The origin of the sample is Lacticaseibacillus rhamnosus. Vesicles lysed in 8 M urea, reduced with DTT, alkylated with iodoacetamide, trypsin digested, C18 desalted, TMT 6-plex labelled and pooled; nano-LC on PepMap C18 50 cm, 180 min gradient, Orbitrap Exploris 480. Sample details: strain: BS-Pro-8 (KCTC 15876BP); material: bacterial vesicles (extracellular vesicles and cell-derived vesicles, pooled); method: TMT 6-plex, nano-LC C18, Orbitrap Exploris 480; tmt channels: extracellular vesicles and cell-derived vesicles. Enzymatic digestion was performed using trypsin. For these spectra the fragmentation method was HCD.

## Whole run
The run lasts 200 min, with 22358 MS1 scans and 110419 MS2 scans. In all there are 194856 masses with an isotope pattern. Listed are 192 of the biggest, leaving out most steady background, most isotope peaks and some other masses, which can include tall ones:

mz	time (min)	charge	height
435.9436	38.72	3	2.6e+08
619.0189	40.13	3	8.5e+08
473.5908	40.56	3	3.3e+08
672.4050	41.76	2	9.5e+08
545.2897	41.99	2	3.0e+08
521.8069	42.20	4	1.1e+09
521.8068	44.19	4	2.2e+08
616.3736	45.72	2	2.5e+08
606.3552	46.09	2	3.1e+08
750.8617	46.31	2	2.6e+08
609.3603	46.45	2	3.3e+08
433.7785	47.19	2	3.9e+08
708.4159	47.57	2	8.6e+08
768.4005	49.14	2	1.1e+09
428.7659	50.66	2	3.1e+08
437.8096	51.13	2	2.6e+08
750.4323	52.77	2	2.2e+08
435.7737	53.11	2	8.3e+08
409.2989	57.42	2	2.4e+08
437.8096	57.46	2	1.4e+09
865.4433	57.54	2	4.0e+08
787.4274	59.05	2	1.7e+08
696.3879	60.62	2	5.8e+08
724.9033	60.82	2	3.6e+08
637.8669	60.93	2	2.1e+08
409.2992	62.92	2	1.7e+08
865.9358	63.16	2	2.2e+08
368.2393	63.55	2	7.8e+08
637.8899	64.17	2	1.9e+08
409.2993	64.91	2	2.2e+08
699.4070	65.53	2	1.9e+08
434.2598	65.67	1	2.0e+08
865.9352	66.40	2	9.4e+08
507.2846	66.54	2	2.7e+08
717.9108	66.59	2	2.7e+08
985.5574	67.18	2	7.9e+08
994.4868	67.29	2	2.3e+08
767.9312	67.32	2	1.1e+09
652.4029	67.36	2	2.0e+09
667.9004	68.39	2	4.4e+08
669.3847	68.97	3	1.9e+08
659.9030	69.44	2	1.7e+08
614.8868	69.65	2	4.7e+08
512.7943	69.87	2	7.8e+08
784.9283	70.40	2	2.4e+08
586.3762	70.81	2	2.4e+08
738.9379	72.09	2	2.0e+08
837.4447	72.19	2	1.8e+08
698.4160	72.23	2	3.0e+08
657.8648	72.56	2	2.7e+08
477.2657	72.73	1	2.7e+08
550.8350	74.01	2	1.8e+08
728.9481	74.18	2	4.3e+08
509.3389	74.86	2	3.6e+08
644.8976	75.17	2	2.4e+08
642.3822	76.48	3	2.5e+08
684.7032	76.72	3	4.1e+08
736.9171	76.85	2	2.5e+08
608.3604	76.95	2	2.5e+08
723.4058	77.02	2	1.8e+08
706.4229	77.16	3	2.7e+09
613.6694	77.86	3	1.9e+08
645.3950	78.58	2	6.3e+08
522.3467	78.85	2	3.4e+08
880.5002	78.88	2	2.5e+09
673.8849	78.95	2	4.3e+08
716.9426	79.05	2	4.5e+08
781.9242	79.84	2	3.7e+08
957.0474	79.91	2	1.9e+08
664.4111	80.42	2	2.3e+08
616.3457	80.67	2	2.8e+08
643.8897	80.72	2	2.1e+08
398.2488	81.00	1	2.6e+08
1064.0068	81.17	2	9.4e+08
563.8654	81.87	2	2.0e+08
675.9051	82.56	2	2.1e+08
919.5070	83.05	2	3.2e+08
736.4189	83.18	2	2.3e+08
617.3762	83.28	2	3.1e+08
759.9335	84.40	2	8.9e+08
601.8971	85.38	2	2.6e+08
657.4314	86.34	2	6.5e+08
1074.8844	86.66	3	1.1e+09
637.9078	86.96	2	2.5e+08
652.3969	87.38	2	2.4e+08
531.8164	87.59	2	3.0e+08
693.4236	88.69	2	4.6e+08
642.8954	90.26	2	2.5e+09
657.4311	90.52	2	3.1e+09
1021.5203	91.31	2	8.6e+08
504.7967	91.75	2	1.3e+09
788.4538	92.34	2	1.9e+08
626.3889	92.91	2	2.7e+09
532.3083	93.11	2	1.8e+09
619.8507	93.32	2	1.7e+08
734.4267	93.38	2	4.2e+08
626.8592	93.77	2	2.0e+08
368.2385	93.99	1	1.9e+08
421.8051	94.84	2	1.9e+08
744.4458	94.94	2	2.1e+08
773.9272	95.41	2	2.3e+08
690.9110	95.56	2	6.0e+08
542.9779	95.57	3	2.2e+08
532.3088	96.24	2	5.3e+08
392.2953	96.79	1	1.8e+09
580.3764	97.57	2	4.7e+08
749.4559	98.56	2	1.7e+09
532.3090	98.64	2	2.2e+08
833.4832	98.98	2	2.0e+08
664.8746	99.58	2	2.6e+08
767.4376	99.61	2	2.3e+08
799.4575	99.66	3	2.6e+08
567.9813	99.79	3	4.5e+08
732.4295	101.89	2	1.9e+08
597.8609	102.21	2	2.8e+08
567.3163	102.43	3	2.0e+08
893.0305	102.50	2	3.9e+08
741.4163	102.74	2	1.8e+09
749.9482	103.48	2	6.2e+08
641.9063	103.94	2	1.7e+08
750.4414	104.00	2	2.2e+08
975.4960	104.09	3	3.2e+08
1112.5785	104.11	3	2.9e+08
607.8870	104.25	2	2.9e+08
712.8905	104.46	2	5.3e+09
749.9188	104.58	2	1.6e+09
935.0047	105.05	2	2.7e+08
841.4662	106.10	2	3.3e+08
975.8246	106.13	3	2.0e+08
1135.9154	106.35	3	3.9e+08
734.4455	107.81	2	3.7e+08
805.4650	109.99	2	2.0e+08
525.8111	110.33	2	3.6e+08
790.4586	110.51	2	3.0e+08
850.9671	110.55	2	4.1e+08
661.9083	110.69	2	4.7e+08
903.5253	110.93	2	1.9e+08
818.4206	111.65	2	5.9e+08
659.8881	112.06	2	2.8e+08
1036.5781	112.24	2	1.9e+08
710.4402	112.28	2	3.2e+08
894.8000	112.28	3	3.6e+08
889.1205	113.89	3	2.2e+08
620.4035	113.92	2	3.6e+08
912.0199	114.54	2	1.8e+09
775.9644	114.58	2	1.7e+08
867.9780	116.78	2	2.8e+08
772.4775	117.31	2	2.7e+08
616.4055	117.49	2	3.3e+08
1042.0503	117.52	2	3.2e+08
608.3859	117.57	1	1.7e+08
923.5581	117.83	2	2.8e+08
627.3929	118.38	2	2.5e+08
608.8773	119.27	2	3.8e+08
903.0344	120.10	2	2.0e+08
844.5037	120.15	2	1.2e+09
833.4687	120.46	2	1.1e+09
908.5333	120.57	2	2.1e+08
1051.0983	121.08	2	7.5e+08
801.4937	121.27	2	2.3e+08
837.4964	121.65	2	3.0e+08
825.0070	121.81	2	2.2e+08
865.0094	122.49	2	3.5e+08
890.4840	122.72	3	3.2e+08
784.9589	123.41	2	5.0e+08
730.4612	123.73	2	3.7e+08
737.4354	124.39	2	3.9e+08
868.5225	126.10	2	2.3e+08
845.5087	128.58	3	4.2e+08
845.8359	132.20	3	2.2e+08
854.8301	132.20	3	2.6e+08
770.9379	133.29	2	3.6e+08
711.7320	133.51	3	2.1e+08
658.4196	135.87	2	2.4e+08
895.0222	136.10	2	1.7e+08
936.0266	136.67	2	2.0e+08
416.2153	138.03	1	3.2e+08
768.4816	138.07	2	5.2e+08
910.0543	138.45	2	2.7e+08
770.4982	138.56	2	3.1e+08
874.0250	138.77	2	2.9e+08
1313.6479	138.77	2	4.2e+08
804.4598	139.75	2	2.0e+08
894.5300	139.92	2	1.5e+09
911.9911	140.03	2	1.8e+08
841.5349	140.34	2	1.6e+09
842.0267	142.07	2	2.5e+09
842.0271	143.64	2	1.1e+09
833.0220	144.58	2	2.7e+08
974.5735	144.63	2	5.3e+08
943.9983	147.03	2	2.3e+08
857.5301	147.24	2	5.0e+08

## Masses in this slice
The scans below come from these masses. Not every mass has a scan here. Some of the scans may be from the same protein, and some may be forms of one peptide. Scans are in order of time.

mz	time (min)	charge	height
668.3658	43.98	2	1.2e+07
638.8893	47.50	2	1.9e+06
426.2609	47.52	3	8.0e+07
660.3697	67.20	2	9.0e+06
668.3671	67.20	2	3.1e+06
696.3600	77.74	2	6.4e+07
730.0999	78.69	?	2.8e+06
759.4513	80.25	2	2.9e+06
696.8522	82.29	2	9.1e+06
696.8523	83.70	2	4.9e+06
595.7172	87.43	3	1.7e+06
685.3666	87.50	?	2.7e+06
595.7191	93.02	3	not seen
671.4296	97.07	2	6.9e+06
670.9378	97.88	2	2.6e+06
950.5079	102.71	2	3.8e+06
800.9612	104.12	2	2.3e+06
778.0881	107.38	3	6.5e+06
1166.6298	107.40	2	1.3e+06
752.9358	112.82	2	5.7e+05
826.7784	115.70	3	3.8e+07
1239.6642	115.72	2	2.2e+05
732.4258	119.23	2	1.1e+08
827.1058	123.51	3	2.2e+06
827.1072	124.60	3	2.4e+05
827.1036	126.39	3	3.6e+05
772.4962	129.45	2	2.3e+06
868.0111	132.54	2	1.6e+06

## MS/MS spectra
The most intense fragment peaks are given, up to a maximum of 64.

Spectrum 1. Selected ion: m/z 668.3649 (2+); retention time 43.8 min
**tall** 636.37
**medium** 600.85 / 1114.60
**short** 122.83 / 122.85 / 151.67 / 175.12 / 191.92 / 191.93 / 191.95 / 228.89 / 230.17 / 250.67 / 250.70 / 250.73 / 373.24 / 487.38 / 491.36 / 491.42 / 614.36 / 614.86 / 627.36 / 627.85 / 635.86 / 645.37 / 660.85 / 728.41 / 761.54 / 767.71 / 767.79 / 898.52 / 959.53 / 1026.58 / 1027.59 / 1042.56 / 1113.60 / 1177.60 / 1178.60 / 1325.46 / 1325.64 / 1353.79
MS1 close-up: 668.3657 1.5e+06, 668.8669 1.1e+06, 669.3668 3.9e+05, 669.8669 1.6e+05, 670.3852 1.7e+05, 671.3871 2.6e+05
Rank 1: [TMT6plex]-M[Oxidation]NTVTLGQAR (confidence 90%)
Source protein: DHH family phosphoesterase (BWR10_03570, A0AAP7FZB0)
Explained peaks:
p-CH4SO(2+)	636.37
whole tag	230.17
y1	175.12
y9	959.53
b5-CH4SO	728.41
y6-H2O	627.36
b8-CH4SO	1026.58
b7-CH4SO	898.52
y6	645.37

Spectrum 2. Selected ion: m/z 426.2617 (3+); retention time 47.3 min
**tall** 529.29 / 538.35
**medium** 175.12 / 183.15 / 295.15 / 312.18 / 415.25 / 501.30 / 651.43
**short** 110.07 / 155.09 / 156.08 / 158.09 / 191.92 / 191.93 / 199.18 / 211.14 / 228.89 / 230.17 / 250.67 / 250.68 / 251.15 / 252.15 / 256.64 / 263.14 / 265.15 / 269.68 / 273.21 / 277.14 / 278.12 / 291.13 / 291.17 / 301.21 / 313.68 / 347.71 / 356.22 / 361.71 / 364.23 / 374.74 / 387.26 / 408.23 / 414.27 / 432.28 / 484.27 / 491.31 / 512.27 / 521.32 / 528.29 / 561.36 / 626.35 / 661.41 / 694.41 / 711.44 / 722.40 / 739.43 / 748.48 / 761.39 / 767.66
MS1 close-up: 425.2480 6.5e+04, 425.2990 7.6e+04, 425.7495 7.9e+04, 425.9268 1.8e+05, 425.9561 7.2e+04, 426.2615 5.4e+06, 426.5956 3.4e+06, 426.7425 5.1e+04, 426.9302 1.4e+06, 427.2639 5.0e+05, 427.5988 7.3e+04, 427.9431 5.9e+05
Rank 1: [TMT6plex]-ANNPIIIHR (confidence 99%)
Source protein: DHH family phosphoesterase (BWR10_03570, A0AAP7FZB0)
Explained peaks:
b3	529.29
y4	538.35
b2	415.25
y1	175.12
y2	312.18
internal-PI-CO	183.15
a3	501.30
y5	651.43
y2-NH3	295.15
Imm-H	110.07
b3-NH3	512.27
b5	739.43
b1	301.21
y4-NH3	521.32
whole tag	230.17
internal-IIH	364.23
y6	748.48
b5-NH3	722.40
a2	387.26
y6(2+)	374.74
internal-IH	251.15
y1-NH3	158.09
internal-PI	211.14
y3-NH3	408.23
b4	626.35
a5	711.44
y4(2+)	269.68
a1	273.21

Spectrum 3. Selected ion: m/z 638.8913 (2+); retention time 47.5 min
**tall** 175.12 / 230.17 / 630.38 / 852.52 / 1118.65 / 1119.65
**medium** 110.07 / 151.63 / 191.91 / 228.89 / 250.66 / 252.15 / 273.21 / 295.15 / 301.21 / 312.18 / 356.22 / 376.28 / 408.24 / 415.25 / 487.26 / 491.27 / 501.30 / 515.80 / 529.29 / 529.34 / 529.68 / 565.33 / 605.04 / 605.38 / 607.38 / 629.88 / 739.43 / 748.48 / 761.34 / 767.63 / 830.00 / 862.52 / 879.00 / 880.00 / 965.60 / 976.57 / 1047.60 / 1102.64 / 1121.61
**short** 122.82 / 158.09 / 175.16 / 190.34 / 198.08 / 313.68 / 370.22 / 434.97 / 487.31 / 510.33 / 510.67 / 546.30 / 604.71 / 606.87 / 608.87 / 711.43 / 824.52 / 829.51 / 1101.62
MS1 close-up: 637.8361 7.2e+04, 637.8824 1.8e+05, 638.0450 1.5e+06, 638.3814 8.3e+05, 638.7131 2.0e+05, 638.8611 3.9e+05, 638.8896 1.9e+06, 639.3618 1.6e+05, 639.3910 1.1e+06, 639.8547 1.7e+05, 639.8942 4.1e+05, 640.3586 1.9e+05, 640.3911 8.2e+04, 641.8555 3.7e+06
Same neutral mass as scan 2, in a different charge state and at about the same time. The peaks in common include scan 2's b1, b2, b3, b5, y1, y2 and y6.
Rank 1: [TMT6plex]-ANNPIIIHR (confidence 99%)
Source protein: DHH family phosphoesterase (BWR10_03570, A0AAP7FZB0)
Explained peaks:
y1	175.12
whole tag	230.17
p-NH3(2+)	630.38
b6	852.52
b7	965.60
b3	529.29
b5	739.43
Imm-H	110.07
y6	748.48
b1	301.21
y2-NH3	295.15
y8	976.57
a1	273.21
a3	501.30
y2	312.18
p-H2O(2+)	629.88
b2	415.25
y3-NH3	408.24
y7	862.52
a5	711.43
y1-NH3	158.09
a6	824.52

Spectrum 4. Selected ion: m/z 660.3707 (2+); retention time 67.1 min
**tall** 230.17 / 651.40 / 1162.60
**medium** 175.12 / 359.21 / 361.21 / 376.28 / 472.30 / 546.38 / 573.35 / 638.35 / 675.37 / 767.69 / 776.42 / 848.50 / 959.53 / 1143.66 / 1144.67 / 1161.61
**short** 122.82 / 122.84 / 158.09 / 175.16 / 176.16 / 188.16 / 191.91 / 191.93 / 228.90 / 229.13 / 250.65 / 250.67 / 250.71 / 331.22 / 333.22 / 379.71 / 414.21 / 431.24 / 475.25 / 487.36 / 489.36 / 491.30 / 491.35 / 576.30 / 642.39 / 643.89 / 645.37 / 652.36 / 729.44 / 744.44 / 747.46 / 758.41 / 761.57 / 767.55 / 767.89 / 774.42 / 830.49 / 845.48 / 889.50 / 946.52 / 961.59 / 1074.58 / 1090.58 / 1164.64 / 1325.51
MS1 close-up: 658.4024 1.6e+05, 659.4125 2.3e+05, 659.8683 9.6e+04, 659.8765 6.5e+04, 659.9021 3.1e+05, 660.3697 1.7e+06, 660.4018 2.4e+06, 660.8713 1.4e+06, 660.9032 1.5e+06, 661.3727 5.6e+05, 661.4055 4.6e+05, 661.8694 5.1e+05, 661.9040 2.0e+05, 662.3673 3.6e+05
Relative to scan 1, this peptide measures about 15.99 Da lighter. Shared peaks include scan 1's y1, y6 and y9.
Rank 1: [TMT6plex]-MNTVTLGQAR (confidence 99%)
Source protein: DHH family phosphoesterase (BWR10_03570, A0AAP7FZB0)
Explained peaks:
whole tag	230.17
y9	959.53
y1	175.12
b5	776.42
b1	361.21
b4	675.37
b7	946.52
a1	333.22
y6	645.37
b6	889.50
b3	576.30
y8	845.48
b8	1074.58
b5-H2O	758.41
y2-NH3	229.13
y4	431.24
b2	475.25
y4-NH3	414.21
y1-NH3	158.09
y7	744.44

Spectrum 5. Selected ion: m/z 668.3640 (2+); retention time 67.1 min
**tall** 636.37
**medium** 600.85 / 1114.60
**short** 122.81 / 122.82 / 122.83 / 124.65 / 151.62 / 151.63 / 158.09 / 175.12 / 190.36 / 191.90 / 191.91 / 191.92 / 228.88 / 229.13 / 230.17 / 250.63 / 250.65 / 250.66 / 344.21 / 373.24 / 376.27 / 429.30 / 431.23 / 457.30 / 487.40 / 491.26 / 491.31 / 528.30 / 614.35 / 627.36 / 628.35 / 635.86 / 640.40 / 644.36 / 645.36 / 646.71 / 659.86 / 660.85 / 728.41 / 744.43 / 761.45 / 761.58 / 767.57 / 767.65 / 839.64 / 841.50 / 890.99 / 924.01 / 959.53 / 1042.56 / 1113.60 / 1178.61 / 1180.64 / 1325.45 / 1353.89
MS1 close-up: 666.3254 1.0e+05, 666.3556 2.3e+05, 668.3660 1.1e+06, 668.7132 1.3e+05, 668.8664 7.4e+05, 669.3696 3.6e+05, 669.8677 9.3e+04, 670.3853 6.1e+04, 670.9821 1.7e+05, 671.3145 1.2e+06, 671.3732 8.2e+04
The same precursor as scan 1, but 23 min later. The peaks in common include that scan's y1, y6 and y9.
Rank 1: [TMT6plex]-M[Oxidation]NTVTLGQAR (confidence 90%)
Source protein: DHH family phosphoesterase (BWR10_03570, A0AAP7FZB0)
Explained peaks:
p-CH4SO(2+)	636.37
whole tag	230.17
y9	959.53
y1	175.12
b5-CH4SO	728.41
y6-H2O	627.36
y7	744.43
p-NH3(2+)	659.86
b6-CH4SO	841.50
y6	645.36
y4	431.23
y1-NH3	158.09
y2-NH3	229.13
y6-NH3	628.35
b3-CH4SO	528.30

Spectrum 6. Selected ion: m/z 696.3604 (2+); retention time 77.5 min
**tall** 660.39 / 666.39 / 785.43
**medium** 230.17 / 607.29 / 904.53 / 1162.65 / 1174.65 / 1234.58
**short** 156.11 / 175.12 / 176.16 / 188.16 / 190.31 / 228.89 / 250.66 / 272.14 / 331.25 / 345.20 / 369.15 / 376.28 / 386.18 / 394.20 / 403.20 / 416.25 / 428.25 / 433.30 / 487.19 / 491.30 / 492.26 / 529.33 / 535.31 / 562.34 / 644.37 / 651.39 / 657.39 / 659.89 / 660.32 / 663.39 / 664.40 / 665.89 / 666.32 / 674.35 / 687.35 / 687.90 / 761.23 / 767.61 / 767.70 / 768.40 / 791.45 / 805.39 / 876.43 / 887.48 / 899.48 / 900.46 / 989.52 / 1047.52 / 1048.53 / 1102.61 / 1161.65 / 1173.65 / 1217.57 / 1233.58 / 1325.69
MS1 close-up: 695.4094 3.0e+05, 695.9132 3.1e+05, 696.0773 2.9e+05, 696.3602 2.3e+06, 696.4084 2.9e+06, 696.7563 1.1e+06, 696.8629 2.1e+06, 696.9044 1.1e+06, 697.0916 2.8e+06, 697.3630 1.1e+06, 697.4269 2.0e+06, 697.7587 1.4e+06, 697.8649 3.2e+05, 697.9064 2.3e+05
Rank 1: [TMT6plex]-DFDPTAINNR (confidence 99%)
Source protein: DHH family phosphoesterase (BWR10_03570, A0AAP7FZB0)
Explained peaks:
y7	785.43
b3	607.29
whole tag	230.17
b1	345.20
b6	876.43
y1	175.12
y7-NH3	768.40
b7	989.52
y9 13C	1048.53
b2	492.26
y8	900.46
y9	1047.52
y3-NH3	386.18
y3	403.20
p-H2O(2+)	687.35
y2-NH3	272.14
b5	805.39

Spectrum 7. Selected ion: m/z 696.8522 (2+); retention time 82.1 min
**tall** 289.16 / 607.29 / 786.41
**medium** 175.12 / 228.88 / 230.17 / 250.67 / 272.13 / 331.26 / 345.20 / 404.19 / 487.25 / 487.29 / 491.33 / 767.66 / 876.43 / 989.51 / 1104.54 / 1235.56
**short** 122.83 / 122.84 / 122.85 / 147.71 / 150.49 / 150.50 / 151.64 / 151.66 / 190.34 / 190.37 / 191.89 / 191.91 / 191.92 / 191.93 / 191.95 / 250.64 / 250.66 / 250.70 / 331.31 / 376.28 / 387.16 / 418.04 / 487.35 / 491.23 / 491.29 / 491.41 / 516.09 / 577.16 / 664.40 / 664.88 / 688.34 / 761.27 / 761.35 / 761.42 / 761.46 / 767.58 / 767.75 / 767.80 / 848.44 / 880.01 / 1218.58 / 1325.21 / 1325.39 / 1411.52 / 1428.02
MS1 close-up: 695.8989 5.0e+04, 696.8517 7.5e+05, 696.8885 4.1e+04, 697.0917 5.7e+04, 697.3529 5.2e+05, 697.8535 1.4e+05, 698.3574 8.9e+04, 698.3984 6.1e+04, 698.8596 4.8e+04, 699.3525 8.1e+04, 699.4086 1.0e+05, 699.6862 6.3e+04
Relative to scan 6, the neutral mass is about 0.98 Da heavier. The peaks in common include that scan's b1, b3, b6, b7 and y1. Shifted by that mass: scan 6's y3 to 404.19, y7 to 786.41.
Rank 1: [TMT6plex]-DFDPTAIN[Deamidated]NR (confidence 99%)
Source protein: DHH family phosphoesterase (BWR10_03570, A0AAP7FZB0)
Explained peaks:
b3	607.29
y2	289.16
y7	786.41
b8	1104.54
whole tag	230.17
y1	175.12
y3	404.19
b6	876.43
y2-NH3	272.13
b1	345.20
b7	989.51
b9	1218.58
p-NH3(2+)	688.34
a6	848.44
y3-NH3	387.16

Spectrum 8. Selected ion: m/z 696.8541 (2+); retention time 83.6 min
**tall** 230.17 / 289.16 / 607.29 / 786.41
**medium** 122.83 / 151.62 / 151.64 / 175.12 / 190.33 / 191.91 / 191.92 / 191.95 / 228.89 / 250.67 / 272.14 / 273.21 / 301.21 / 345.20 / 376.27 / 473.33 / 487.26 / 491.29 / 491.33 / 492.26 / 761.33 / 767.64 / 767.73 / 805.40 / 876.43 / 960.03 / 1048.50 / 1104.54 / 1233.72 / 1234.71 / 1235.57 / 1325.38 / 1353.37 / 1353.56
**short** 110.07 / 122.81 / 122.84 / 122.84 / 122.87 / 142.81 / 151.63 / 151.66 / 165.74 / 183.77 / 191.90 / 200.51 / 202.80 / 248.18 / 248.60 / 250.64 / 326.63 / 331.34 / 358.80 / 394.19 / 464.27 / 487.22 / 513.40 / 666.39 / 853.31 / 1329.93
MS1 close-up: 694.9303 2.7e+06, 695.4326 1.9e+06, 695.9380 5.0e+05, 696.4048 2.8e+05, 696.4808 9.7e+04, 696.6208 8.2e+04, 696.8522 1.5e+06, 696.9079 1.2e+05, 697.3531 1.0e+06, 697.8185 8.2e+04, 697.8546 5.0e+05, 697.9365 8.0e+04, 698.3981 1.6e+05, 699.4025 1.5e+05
Same precursor as scan 7, but 2 min later. Recurring here: scan 7's b1, b3, b6, b8, y1, y2 and y7.
Rank 1: [TMT6plex]-DFDPTAIN[Deamidated]NR (confidence 99%)
Source protein: DHH family phosphoesterase (BWR10_03570, A0AAP7FZB0)
Explained peaks:
y2	289.16
b3	607.29
y7	786.41
whole tag	230.17
b1	345.20
b8	1104.54
y1	175.12
y2-NH3	272.14
b6	876.43
y9	1048.50
b2	492.26
b5	805.40
a2	464.27

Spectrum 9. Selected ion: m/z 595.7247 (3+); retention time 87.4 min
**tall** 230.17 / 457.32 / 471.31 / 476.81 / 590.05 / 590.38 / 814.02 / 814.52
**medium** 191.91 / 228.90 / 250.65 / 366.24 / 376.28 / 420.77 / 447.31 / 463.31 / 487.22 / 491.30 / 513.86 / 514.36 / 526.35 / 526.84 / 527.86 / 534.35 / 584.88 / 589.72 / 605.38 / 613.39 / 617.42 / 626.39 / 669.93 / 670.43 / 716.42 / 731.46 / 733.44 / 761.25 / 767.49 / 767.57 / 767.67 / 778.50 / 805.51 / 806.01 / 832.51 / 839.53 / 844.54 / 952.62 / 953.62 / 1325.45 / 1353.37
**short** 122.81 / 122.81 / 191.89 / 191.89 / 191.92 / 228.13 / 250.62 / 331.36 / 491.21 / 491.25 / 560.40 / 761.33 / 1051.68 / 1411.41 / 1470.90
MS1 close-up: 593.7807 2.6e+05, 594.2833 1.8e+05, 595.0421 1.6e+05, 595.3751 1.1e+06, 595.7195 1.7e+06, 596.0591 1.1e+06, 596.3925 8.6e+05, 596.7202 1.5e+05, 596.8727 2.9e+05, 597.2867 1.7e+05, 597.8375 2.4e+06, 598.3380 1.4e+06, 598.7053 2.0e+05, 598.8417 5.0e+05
Rank 1: [TMT6plex]-SK[TMT6plex]GPIINGLAK[TMT6plex] (confidence 99%)
Source protein: DHH family phosphoesterase (BWR10_03570, A0AAP7FZB0)
Explained peaks:
p-NH3(3+) 13C	590.38
p-NH3(3+)	590.05
whole tag	230.17
b5(2+)	471.31
y5	731.46
y2	447.31
y1	376.28
b8(2+)	613.39
b7(2+)	584.88
b6(2+)	527.86
y4	617.42
y6	844.54
b3(2+)	366.24
b9(2+)	669.93
p-H2O(3+)	589.72
y3	560.40

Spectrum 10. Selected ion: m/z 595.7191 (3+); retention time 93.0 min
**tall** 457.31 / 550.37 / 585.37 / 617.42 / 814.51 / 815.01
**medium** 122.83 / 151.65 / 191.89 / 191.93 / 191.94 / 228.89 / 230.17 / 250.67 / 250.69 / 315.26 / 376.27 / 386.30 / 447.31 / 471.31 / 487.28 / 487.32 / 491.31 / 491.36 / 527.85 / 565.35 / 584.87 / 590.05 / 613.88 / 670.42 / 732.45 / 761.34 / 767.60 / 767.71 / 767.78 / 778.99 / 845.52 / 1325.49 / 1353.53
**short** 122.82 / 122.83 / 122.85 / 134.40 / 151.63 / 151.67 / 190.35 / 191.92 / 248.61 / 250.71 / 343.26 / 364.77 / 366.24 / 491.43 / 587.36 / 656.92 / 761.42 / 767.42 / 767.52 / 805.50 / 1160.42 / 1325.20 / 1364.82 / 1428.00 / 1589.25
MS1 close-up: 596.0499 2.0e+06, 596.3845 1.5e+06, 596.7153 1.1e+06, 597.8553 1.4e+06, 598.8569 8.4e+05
The same precursor as scan 9, but 6 min later. Shared peaks include that scan's b3(2+), b5(2+), b6(2+), y1, y2 and y4.
Rank 1: [TMT6plex]-SK[TMT6plex]GPIINGLAK[TMT6plex] (confidence 90%)
Source protein: DHH family phosphoesterase (BWR10_03570, A0AAP7FZB0)
Explained peaks:
y4	617.42
b5(2+)	471.31
whole tag	230.17
y2	447.31
p-NH3(3+)	590.05
b6(2+)	527.85
y1	376.27
b3(2+)	366.24

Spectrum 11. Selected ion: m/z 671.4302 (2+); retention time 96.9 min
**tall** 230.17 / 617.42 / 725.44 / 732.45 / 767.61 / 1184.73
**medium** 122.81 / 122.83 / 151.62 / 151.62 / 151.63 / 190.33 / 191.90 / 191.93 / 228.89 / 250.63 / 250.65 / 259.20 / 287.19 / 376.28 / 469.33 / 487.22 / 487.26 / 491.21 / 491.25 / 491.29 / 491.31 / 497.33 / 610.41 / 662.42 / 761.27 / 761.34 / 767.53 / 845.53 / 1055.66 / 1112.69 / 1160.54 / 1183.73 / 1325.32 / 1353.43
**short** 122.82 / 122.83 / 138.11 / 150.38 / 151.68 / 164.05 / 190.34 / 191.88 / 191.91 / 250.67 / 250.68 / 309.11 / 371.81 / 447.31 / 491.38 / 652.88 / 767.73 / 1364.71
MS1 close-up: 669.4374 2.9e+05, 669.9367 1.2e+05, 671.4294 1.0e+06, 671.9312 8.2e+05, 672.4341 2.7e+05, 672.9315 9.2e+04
Compared with scan 10, this peptide measures about 443.29 Da lighter. The peaks in common include that scan's y1, y2 and y4.
Rank 1: [TMT6plex]-GPIIN[Deamidated]GLAK[TMT6plex] (confidence 99%)
Source protein: DHH family phosphoesterase (BWR10_03570, A0AAP7FZB0)
Explained peaks:
y4	617.42
b5	725.44
y5	732.45
whole tag	230.17
b4	610.41
b3	497.33
b1	287.19
a3	469.33
y1	376.28
y8	1055.66
y6	845.53
p-H2O(2+)	662.42
a1	259.20
y2	447.31

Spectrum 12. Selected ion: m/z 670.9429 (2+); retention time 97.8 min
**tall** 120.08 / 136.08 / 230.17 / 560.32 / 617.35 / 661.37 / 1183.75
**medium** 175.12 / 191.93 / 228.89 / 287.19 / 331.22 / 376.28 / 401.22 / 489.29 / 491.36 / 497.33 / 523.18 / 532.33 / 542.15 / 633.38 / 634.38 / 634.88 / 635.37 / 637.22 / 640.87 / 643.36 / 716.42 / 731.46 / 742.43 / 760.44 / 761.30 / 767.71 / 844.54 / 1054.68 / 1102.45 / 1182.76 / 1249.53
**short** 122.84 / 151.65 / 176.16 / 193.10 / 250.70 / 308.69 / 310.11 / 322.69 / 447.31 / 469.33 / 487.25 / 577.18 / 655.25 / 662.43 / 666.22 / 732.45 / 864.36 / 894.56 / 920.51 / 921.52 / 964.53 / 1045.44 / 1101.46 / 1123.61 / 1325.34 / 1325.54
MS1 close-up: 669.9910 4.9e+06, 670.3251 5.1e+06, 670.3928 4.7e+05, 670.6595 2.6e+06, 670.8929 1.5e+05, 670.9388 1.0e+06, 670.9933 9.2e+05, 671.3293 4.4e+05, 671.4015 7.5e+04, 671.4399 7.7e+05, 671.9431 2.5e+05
Against scan 11, this peptide measures about 0.97 Da lighter. Shared peaks include scan 11's b1, b3, y1 and y2. Shifted by that mass: that scan's y5 to 731.46, y6 to 844.54, y8 to 1054.68.
Rank 1: [TMT6plex]-GPIINGLAK[TMT6plex] (confidence 90%)
Source protein: DHH family phosphoesterase (BWR10_03570, A0AAP7FZB0)
Explained peaks:
whole tag	230.17
y5	731.46
y1	376.28
b1	287.19
y8	1054.68
b3	497.33
y6	844.54
y2	447.31
p-NH3(2+)	662.43
a3	469.33
b7	894.56

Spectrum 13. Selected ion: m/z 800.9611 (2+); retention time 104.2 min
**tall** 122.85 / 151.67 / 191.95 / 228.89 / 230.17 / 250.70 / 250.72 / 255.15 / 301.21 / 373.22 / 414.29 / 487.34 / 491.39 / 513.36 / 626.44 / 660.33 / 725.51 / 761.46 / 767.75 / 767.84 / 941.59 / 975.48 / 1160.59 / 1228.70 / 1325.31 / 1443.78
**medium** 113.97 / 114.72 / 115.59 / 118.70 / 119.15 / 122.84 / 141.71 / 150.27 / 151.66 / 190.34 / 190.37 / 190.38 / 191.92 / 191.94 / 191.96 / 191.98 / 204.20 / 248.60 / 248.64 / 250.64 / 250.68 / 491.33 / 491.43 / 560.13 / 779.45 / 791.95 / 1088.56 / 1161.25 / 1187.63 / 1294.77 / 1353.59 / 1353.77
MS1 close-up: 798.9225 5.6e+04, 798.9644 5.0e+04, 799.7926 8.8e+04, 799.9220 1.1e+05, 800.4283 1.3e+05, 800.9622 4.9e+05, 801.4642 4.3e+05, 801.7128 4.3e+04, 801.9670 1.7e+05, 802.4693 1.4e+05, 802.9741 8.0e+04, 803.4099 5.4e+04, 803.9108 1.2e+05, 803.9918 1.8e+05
Rank 1: [TMT6plex]-ALVIVTDTADTPR (confidence 99%)
Source protein: DHH family phosphoesterase (BWR10_03570, A0AAP7FZB0)
Explained peaks:
y3	373.22
whole tag	230.17
b3	513.36
y6	660.33
b1	301.21
b4	626.44
b5	725.51
b7	941.59
y2-NH3	255.15
b2	414.29
b10	1228.70
y9	975.48
p-H2O(2+)	791.95
y10	1088.56
y11	1187.63

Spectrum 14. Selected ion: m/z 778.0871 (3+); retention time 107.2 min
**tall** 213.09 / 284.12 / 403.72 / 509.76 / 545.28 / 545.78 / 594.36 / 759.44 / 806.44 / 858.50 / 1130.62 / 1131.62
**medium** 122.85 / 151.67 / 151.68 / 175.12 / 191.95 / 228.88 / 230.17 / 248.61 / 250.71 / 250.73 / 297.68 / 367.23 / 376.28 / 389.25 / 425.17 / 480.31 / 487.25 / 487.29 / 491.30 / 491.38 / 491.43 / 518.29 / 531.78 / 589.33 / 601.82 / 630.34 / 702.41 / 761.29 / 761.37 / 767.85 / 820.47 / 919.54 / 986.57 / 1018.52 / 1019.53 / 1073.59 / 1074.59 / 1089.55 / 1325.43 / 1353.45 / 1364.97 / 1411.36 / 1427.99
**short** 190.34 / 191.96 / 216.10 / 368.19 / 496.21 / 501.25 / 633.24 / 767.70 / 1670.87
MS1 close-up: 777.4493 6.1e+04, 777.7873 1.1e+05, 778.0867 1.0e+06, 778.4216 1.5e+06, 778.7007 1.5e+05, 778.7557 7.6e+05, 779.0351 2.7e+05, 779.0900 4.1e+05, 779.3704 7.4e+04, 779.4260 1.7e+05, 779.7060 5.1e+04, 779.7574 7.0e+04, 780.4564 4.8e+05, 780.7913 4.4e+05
Rank 1: [TMT6plex]-HINPDPDALGSQVGLAETIR (confidence 99%)
Source protein: DHH family phosphoesterase (BWR10_03570, A0AAP7FZB0)
Explained peaks:
y7	759.44
b5	806.44
b3	594.36
b7(2+)	509.76
internal-PD	213.09
y8	858.50
b5(2+)	403.72
y11	1130.62
b8(2+) 13C	545.78
internal-PDA	284.12
b8(2+)	545.28
b1	367.23
b3(2+)	297.68
b2	480.31
y1	175.12
b8	1089.55
y10 13C	1074.59
y5	589.33
whole tag	230.17
y6	702.41
y9	986.57
y10	1073.59
b7 13C	1019.53
y3	389.25
y4	518.29
b7	1018.52
internal-PDPD	425.17
b10(2+)	630.34
b9(2+)	601.82
internal-SQ	216.10
b7-NH3(2+)	501.25
internal-PDPDA	496.21

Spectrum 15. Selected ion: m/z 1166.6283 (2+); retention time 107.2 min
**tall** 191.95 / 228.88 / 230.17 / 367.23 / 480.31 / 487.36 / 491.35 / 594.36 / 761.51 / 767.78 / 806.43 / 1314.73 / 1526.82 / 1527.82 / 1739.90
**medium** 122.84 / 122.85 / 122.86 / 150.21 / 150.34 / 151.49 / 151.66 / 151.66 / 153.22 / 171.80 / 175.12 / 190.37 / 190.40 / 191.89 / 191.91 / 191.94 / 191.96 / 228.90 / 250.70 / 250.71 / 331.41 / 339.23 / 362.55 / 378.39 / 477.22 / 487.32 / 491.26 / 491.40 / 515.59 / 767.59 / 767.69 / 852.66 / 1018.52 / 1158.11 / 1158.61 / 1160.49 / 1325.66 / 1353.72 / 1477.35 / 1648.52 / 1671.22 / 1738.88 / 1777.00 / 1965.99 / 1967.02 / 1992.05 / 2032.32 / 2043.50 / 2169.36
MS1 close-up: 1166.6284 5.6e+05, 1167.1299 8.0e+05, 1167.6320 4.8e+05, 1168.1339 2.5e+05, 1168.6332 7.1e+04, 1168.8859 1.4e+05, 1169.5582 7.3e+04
The same neutral mass as scan 14, at another charge and at about the same time. Shared peaks include scan 14's b1, b2, b3, b5, b7 and y1.
Rank 1: [TMT6plex]-HINPDPDALGSQVGLAETIR (confidence 90%)
Source protein: DHH family phosphoesterase (BWR10_03570, A0AAP7FZB0)
Explained peaks:
y15 13C	1527.82
b5	806.43
y15	1526.82
b1	367.23
b3	594.36
b2	480.31
whole tag	230.17
y13	1314.73
p-NH3(2+) 13C	1158.61
b7	1018.52
y17	1738.88
y1	175.12
a1	339.23
p-NH3(2+)	1158.11

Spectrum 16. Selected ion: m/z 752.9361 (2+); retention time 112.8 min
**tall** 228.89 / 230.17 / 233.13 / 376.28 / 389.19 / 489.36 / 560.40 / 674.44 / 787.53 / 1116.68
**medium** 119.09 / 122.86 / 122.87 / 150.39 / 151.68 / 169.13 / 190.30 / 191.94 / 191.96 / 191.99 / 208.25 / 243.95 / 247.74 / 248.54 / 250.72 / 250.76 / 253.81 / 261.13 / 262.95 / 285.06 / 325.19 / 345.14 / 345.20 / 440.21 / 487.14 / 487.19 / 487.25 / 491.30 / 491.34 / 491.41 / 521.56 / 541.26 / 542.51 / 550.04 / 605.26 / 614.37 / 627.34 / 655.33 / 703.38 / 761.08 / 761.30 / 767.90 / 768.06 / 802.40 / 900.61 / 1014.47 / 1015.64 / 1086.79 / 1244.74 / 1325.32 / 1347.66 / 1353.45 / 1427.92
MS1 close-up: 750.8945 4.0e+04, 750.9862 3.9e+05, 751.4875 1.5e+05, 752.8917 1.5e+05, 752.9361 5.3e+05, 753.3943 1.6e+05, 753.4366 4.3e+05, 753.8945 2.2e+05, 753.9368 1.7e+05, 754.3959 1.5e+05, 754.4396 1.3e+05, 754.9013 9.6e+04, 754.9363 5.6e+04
Rank 1: M[Oxidation]IQTDIINAIK[TMT6plex] (confidence 99%)
Source protein: DHH family phosphoesterase (BWR10_03570, A0AAP7FZB0)
Explained peaks:
y4	674.44
y5	787.53
y1	376.28
a2	233.13
b3	389.19
y8	1116.68
whole tag	230.17
y2	489.36
y3	560.40
b5	605.26
b2	261.13
y6	900.61
y7	1015.64
b3-CH4SO	325.19
b5-CH4SO	541.26
internal-QTD	345.14
y9	1244.74

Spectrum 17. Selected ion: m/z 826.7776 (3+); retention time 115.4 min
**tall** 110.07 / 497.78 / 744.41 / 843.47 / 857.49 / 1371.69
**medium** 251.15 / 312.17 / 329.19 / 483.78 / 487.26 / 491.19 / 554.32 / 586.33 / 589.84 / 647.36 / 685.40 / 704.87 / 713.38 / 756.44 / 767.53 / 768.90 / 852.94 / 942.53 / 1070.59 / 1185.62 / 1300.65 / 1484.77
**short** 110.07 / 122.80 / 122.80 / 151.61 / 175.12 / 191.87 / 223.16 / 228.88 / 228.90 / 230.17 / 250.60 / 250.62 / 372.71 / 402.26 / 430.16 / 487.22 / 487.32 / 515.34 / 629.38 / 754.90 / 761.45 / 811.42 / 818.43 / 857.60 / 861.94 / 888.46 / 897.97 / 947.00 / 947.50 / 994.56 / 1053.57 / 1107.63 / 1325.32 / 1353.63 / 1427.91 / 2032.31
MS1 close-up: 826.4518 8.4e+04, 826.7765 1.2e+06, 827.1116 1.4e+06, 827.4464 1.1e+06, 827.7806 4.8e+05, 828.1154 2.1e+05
Rank 1: [TMT6plex]-TAINDLHLADDQVSAVVGTPGR (confidence 99%)
Source protein: DHH family phosphoesterase (BWR10_03570, A0AAP7FZB0)
Explained peaks:
Imm-H	110.07
b6	857.49
b5	744.41
b7(2+)	497.78
y9	843.47
y14	1371.69
b11(2+)	704.87
b12(2+)	768.90
b8(2+)	554.32
y13	1300.65
y15	1484.77
y3	329.19
y10	942.53
internal-LH	251.15
y12	1185.62
y5	487.26
y6	586.33
b9(2+)	589.84
y11	1070.59
y7	685.40
b10(2+)	647.36
b14-H2O(2+)	852.94
y8	756.44
y3-NH3	312.17
b15-H2O(2+)	888.46
b13(2+)	818.43
y1	175.12
b3	515.34
y11-NH3	1053.57
b7	994.56
b16(2+) 13C	947.50
b14(2+)	861.94
internal-LH-CO	223.16
b2	402.26
whole tag	230.17
y16(2+)	811.42
b4	629.38
b16(2+)	947.00
internal-ADDQ	430.16
b8	1107.63

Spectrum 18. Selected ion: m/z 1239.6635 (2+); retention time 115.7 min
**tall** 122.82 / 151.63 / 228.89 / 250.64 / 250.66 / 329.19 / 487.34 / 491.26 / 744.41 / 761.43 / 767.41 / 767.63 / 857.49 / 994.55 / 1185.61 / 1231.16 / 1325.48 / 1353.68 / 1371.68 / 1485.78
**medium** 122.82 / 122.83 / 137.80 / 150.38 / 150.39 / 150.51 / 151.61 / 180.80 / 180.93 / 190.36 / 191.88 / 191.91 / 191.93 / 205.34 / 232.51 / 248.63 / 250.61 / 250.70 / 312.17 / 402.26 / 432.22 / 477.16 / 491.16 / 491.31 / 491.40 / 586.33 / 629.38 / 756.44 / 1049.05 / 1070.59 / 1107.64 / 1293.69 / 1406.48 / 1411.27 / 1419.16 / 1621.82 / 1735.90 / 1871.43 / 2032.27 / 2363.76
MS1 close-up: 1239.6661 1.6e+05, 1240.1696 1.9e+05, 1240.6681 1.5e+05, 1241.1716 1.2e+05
Same neutral mass as scan 17, at another charge and at about the same time. The peaks in common include scan 17's b7, b8, y3, y6, y8, y11, y12 and y14.
Rank 1: [TMT6plex]-TAINDLHLADDQVSAVVGTPGR (confidence 99%)
Source protein: DHH family phosphoesterase (BWR10_03570, A0AAP7FZB0)
Explained peaks:
b5	744.41
p-NH3(2+)	1231.16
b7	994.55
b6	857.49
a3	487.34
y12	1185.61
y3	329.19
y14	1371.68
y14-H2O	1353.68
y16	1621.82
b4	629.38
y11	1070.59
b8	1107.64
b10	1293.69
y6	586.33
b2	402.26
y3-NH3	312.17
y8	756.44

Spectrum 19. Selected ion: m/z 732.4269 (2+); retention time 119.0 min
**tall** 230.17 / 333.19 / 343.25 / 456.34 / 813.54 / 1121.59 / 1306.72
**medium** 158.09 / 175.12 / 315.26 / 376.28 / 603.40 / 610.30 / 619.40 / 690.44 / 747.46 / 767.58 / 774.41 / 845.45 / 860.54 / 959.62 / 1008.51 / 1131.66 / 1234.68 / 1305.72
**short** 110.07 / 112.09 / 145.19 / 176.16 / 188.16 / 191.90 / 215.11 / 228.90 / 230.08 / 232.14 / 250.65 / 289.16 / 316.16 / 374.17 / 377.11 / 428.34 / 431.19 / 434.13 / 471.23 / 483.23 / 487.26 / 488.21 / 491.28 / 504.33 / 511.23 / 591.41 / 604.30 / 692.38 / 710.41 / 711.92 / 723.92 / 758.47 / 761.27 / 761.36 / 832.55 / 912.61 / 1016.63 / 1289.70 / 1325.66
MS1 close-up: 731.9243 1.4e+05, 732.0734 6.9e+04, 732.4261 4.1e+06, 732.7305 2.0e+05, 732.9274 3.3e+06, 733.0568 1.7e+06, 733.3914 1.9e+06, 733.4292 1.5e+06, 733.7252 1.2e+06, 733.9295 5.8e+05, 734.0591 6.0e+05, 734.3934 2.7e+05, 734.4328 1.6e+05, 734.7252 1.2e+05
Rank 1: [TMT6plex]-LLYAGIVGDTGR (confidence 99%)
Source protein: DHH family phosphoesterase (BWR10_03570, A0AAP7FZB0)
Explained peaks:
y3	333.19
whole tag	230.17
b1	343.25
b2	456.34
y11	1121.59
b9	1131.66
y10	1008.51
b5	747.46
b3	619.40
a1	315.26
b6	860.54
y9	845.45
y1	175.12
y8	774.41
b4	690.44
y1-NH3	158.09
b7	959.62
a6	832.55
y3-NH3	316.16
y6	604.30
a2	428.34
Imm-R-NH3	112.09
a3	591.41
y4-NH3	431.19
y2-NH3	215.11
y5-NH3	488.21
b8	1016.63
y2	232.14

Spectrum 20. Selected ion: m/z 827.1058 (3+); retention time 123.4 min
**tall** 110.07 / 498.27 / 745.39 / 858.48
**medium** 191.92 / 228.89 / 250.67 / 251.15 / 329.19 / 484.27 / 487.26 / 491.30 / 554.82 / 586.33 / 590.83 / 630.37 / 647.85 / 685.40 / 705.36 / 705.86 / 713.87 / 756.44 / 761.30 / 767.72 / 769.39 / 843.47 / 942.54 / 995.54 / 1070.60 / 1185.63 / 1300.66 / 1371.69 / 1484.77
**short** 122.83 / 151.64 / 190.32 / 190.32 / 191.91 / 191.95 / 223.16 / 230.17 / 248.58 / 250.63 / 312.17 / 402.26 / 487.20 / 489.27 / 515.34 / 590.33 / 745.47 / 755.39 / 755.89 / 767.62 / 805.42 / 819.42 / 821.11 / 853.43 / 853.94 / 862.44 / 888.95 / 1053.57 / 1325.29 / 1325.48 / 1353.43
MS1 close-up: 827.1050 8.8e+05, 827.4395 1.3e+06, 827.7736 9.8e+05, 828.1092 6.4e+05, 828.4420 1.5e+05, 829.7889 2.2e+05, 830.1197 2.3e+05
Compared with scan 18, the neutral mass is about 0.98 Da heavier. Shared peaks include that scan's b2, y3, y6, y8, y11, y12 and y14. Moved by the same mass: scan 18's b4 to 630.37, b5 to 745.39, b6 to 858.48, b7 to 995.54.
Rank 1: [TMT6plex]-TAIN[Deamidated]DLHLADDQVSAVVGTPGR (confidence 99%)
Source protein: DHH family phosphoesterase (BWR10_03570, A0AAP7FZB0)
Explained peaks:
Imm-H	110.07
b6	858.48
b5	745.39
b7(2+)	498.27
y9	843.47
y14	1371.69
y15	1484.77
b11(2+) 13C	705.86
b12(2+)	769.39
b8(2+)	554.82
y13	1300.66
b11(2+)	705.36
y6	586.33
y10	942.54
y5	487.26
y11	1070.60
y3	329.19
internal-LH	251.15
b7	995.54
y12	1185.63
b10(2+)	647.85
y7	685.40
y8	756.44
b4	630.37
y3-NH3	312.17
b14-H2O(2+)	853.43
b15-H2O(2+)	888.95
y11-NH3	1053.57
b14(2+)	862.44
b9(2+)	590.33
internal-LH-CO	223.16
b7-H2O(2+)	489.27
b2	402.26
p-H2O(3+)	821.11
whole tag	230.17
b3	515.34

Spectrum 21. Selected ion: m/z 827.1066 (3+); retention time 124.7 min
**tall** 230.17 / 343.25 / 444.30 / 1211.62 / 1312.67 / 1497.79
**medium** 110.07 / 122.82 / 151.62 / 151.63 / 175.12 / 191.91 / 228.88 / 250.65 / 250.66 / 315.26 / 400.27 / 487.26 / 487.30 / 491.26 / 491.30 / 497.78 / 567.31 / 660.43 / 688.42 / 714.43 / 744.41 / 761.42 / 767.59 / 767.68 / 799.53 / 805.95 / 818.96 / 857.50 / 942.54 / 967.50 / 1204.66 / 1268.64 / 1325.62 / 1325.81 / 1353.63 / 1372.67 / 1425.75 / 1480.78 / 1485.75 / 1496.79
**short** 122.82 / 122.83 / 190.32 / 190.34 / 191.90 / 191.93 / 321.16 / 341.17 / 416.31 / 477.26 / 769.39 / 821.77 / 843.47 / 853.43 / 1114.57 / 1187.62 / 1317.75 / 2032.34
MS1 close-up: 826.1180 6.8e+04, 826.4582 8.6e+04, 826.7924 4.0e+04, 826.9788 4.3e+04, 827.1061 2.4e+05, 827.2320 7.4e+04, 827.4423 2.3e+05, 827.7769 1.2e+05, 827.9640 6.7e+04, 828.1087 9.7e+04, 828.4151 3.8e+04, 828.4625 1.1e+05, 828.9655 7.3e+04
Same precursor as scan 20. A modification may sit on another residue here, which would move the fragments between the two sites. The peaks in common include scan 20's b12(2+), y5, y9 and y10.
Rank 1: [TMT6plex]-TAINDLHLADDQ[Deamidated]VSAVVGTPGR (confidence 75%); alternatively anything else (confidence 25%)
Source protein: DHH family phosphoesterase (BWR10_03570, A0AAP7FZB0), if the peptide is right
Explained peaks:
whole tag	230.17
Imm-H	110.07
b7(2+)	497.78
b6	857.50
y1	175.12
b5	744.41
y14	1372.67
y5	487.26
y15	1485.75
y10	942.54
y9	843.47
b12(2+)	769.39
b14-H2O(2+)	853.43

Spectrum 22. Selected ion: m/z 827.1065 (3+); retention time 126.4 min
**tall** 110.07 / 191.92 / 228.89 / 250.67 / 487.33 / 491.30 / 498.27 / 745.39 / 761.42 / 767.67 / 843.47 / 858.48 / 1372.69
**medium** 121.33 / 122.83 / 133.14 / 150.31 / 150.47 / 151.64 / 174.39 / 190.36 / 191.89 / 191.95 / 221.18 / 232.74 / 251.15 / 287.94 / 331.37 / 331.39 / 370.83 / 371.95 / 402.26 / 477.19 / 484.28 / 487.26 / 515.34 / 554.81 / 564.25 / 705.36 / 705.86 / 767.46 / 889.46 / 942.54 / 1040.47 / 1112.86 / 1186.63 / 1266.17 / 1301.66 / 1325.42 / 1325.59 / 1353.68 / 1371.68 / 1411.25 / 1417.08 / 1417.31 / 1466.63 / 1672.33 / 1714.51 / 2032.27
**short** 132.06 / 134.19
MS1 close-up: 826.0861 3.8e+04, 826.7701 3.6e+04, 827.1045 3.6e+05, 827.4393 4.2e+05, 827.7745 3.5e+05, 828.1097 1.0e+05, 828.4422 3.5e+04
Same precursor as scan 20, but 3 min later. Recurring here: scan 20's b6, b7(2+), b8(2+), b11(2+), y5, y9, y10 and y14.
Rank 1: [TMT6plex]-TAIN[Deamidated]DLHLADDQVSAVVGTPGR (confidence 85%); alternatively anything else (confidence 15%)
Source protein: DHH family phosphoesterase (BWR10_03570, A0AAP7FZB0)
Explained peaks:
Imm-H	110.07
b7(2+)	498.27
b6	858.48
b5	745.39
y9	843.47
y14 13C	1372.69
y5	487.26
y14-H2O	1353.68
b11(2+) 13C	705.86
y10	942.54
y14	1371.68
b8(2+)	554.81
b3	515.34
b15-NH3(2+)	889.46
b11(2+)	705.36
b2	402.26

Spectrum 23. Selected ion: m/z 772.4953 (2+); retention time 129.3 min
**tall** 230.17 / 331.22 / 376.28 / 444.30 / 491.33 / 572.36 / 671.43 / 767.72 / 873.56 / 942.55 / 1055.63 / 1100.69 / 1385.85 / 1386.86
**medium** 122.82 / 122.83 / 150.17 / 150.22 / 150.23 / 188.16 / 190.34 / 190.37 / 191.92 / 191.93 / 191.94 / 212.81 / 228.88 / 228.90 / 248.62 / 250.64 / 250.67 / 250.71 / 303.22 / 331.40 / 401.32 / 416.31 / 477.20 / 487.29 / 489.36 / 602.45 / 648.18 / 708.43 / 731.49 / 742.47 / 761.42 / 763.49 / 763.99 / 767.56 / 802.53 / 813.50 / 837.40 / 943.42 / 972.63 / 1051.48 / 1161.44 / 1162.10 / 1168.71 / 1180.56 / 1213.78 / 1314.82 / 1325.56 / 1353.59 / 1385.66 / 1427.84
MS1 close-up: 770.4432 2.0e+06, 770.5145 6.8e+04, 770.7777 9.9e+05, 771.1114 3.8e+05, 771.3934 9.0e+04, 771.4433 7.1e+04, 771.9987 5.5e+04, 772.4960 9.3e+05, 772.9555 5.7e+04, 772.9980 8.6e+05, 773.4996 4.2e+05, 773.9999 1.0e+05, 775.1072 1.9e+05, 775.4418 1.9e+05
Rank 1: [TMT6plex]-TLQVAAELIK[TMT6plex] (confidence 99%)
Source protein: DHH family phosphoesterase (BWR10_03570, A0AAP7FZB0)
Explained peaks:
y1	376.28
b3	572.36
y6	873.56
whole tag	230.17
b4	671.43
b2	444.30
b7	942.55
b1	331.22
b8	1055.63
y8	1100.69
y7	972.63
b5	742.47
y3	602.45
b6	813.50
y5	802.53
y2	489.36
b9	1168.71
y9	1213.78
y4	731.49
p-NH3(2+)	763.99
p-H2O(2+)	763.49
a1	303.22
a2	416.31

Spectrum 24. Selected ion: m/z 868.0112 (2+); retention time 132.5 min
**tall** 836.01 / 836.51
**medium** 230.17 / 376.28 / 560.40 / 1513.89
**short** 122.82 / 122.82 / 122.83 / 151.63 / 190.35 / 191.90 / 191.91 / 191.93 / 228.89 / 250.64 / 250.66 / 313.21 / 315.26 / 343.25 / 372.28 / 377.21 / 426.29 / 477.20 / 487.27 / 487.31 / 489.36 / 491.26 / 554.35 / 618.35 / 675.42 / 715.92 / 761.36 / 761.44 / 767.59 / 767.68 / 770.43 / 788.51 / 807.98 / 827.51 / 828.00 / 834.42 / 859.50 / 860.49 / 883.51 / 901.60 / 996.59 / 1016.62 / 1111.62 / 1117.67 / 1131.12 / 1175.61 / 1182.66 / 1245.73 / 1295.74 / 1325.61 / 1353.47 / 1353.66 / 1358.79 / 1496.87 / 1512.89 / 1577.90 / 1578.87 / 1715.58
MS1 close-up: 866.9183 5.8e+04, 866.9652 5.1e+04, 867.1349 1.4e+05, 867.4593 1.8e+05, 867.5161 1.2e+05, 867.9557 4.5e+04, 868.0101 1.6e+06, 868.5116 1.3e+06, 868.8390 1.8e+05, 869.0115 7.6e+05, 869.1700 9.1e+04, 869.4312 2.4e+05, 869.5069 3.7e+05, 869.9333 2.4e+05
Relative to scan 16, the neutral mass is about 230.15 Da heavier. Recurring here: scan 16's y1, y2 and y3.
Rank 1: [TMT6plex]-M[Oxidation]IQTDIIN[Deamidated]AIK[TMT6plex] (confidence 99%)
Source protein: DHH family phosphoesterase (BWR10_03570, A0AAP7FZB0)
Explained peaks:
p-CH4SO(2+) 13C	836.51
p-CH4SO(2+)	836.01
whole tag	230.17
y3	560.40
y1	376.28
b8-CH4SO	1111.62
b5-CH4SO	770.43
b1	377.21
y4	675.42
y2	489.36
y6	901.60
y5	788.51
b6-CH4SO	883.51
b9-CH4SO	1182.66
b8	1175.61
b7-CH4SO	996.59
p-NH3(2+)	859.50
b2-CH4SO	426.29
b3	618.35
b10-CH4SO	1295.74
b3-CH4SO	554.35
b5	834.42
y7	1016.62
y9	1245.73
y8	1117.67

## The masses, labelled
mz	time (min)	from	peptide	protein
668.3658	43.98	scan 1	[TMT6plex]-M[Oxidation]NTVTLGQAR	DHH family phosphoesterase (A0AAP7FZB0)
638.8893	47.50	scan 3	[TMT6plex]-ANNPIIIHR	DHH family phosphoesterase (A0AAP7FZB0)
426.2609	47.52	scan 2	[TMT6plex]-ANNPIIIHR	DHH family phosphoesterase (A0AAP7FZB0)
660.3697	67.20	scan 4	[TMT6plex]-MNTVTLGQAR	DHH family phosphoesterase (A0AAP7FZB0)
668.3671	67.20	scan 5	[TMT6plex]-M[Oxidation]NTVTLGQAR	DHH family phosphoesterase (A0AAP7FZB0)
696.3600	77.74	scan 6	[TMT6plex]-DFDPTAINNR	DHH family phosphoesterase (A0AAP7FZB0)
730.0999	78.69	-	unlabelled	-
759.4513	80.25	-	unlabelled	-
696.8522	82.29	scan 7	[TMT6plex]-DFDPTAIN[Deamidated]NR	DHH family phosphoesterase (A0AAP7FZB0)
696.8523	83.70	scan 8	[TMT6plex]-DFDPTAIN[Deamidated]NR	DHH family phosphoesterase (A0AAP7FZB0)
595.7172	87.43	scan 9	[TMT6plex]-SK[TMT6plex]GPIINGLAK[TMT6plex]	DHH family phosphoesterase (A0AAP7FZB0)
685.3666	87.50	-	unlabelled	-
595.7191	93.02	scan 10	[TMT6plex]-SK[TMT6plex]GPIINGLAK[TMT6plex]	DHH family phosphoesterase (A0AAP7FZB0)
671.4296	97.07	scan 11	[TMT6plex]-GPIIN[Deamidated]GLAK[TMT6plex]	DHH family phosphoesterase (A0AAP7FZB0)
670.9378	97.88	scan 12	[TMT6plex]-GPIINGLAK[TMT6plex]	DHH family phosphoesterase (A0AAP7FZB0)
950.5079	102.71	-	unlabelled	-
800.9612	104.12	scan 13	[TMT6plex]-ALVIVTDTADTPR	DHH family phosphoesterase (A0AAP7FZB0)
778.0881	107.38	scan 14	[TMT6plex]-HINPDPDALGSQVGLAETIR	DHH family phosphoesterase (A0AAP7FZB0)
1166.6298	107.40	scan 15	[TMT6plex]-HINPDPDALGSQVGLAETIR	DHH family phosphoesterase (A0AAP7FZB0)
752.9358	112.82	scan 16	M[Oxidation]IQTDIINAIK[TMT6plex]	DHH family phosphoesterase (A0AAP7FZB0)
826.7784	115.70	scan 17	[TMT6plex]-TAINDLHLADDQVSAVVGTPGR	DHH family phosphoesterase (A0AAP7FZB0)
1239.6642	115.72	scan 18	[TMT6plex]-TAINDLHLADDQVSAVVGTPGR	DHH family phosphoesterase (A0AAP7FZB0)
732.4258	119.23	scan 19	[TMT6plex]-LLYAGIVGDTGR	DHH family phosphoesterase (A0AAP7FZB0)
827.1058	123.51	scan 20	[TMT6plex]-TAIN[Deamidated]DLHLADDQVSAVVGTPGR	DHH family phosphoesterase (A0AAP7FZB0)
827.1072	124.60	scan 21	[TMT6plex]-TAINDLHLADDQ[Deamidated]VSAVVGTPGR (uncertain)	DHH family phosphoesterase (A0AAP7FZB0), if the peptide is right
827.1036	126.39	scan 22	[TMT6plex]-TAIN[Deamidated]DLHLADDQVSAVVGTPGR	DHH family phosphoesterase (A0AAP7FZB0)
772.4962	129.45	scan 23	[TMT6plex]-TLQVAAELIK[TMT6plex]	DHH family phosphoesterase (A0AAP7FZB0)
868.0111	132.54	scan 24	[TMT6plex]-M[Oxidation]IQTDIIN[Deamidated]AIK[TMT6plex]	DHH family phosphoesterase (A0AAP7FZB0)

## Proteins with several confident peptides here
- Scans 1, 2, 3, 4, 5, 6, 7, 8, 9, 10, 11, 12, 13, 14, 15, 16, 17, 18, 19, 20, 22, 23 and 24: 11 peptides of DHH family phosphoesterase (BWR10_03570, A0AAP7FZB0). These scans cover residues 1-40, 75-87, 148-159, 169-178, 180-199, 223-244 and 268-278 of its 318 residues. Scan 21 may belong here too.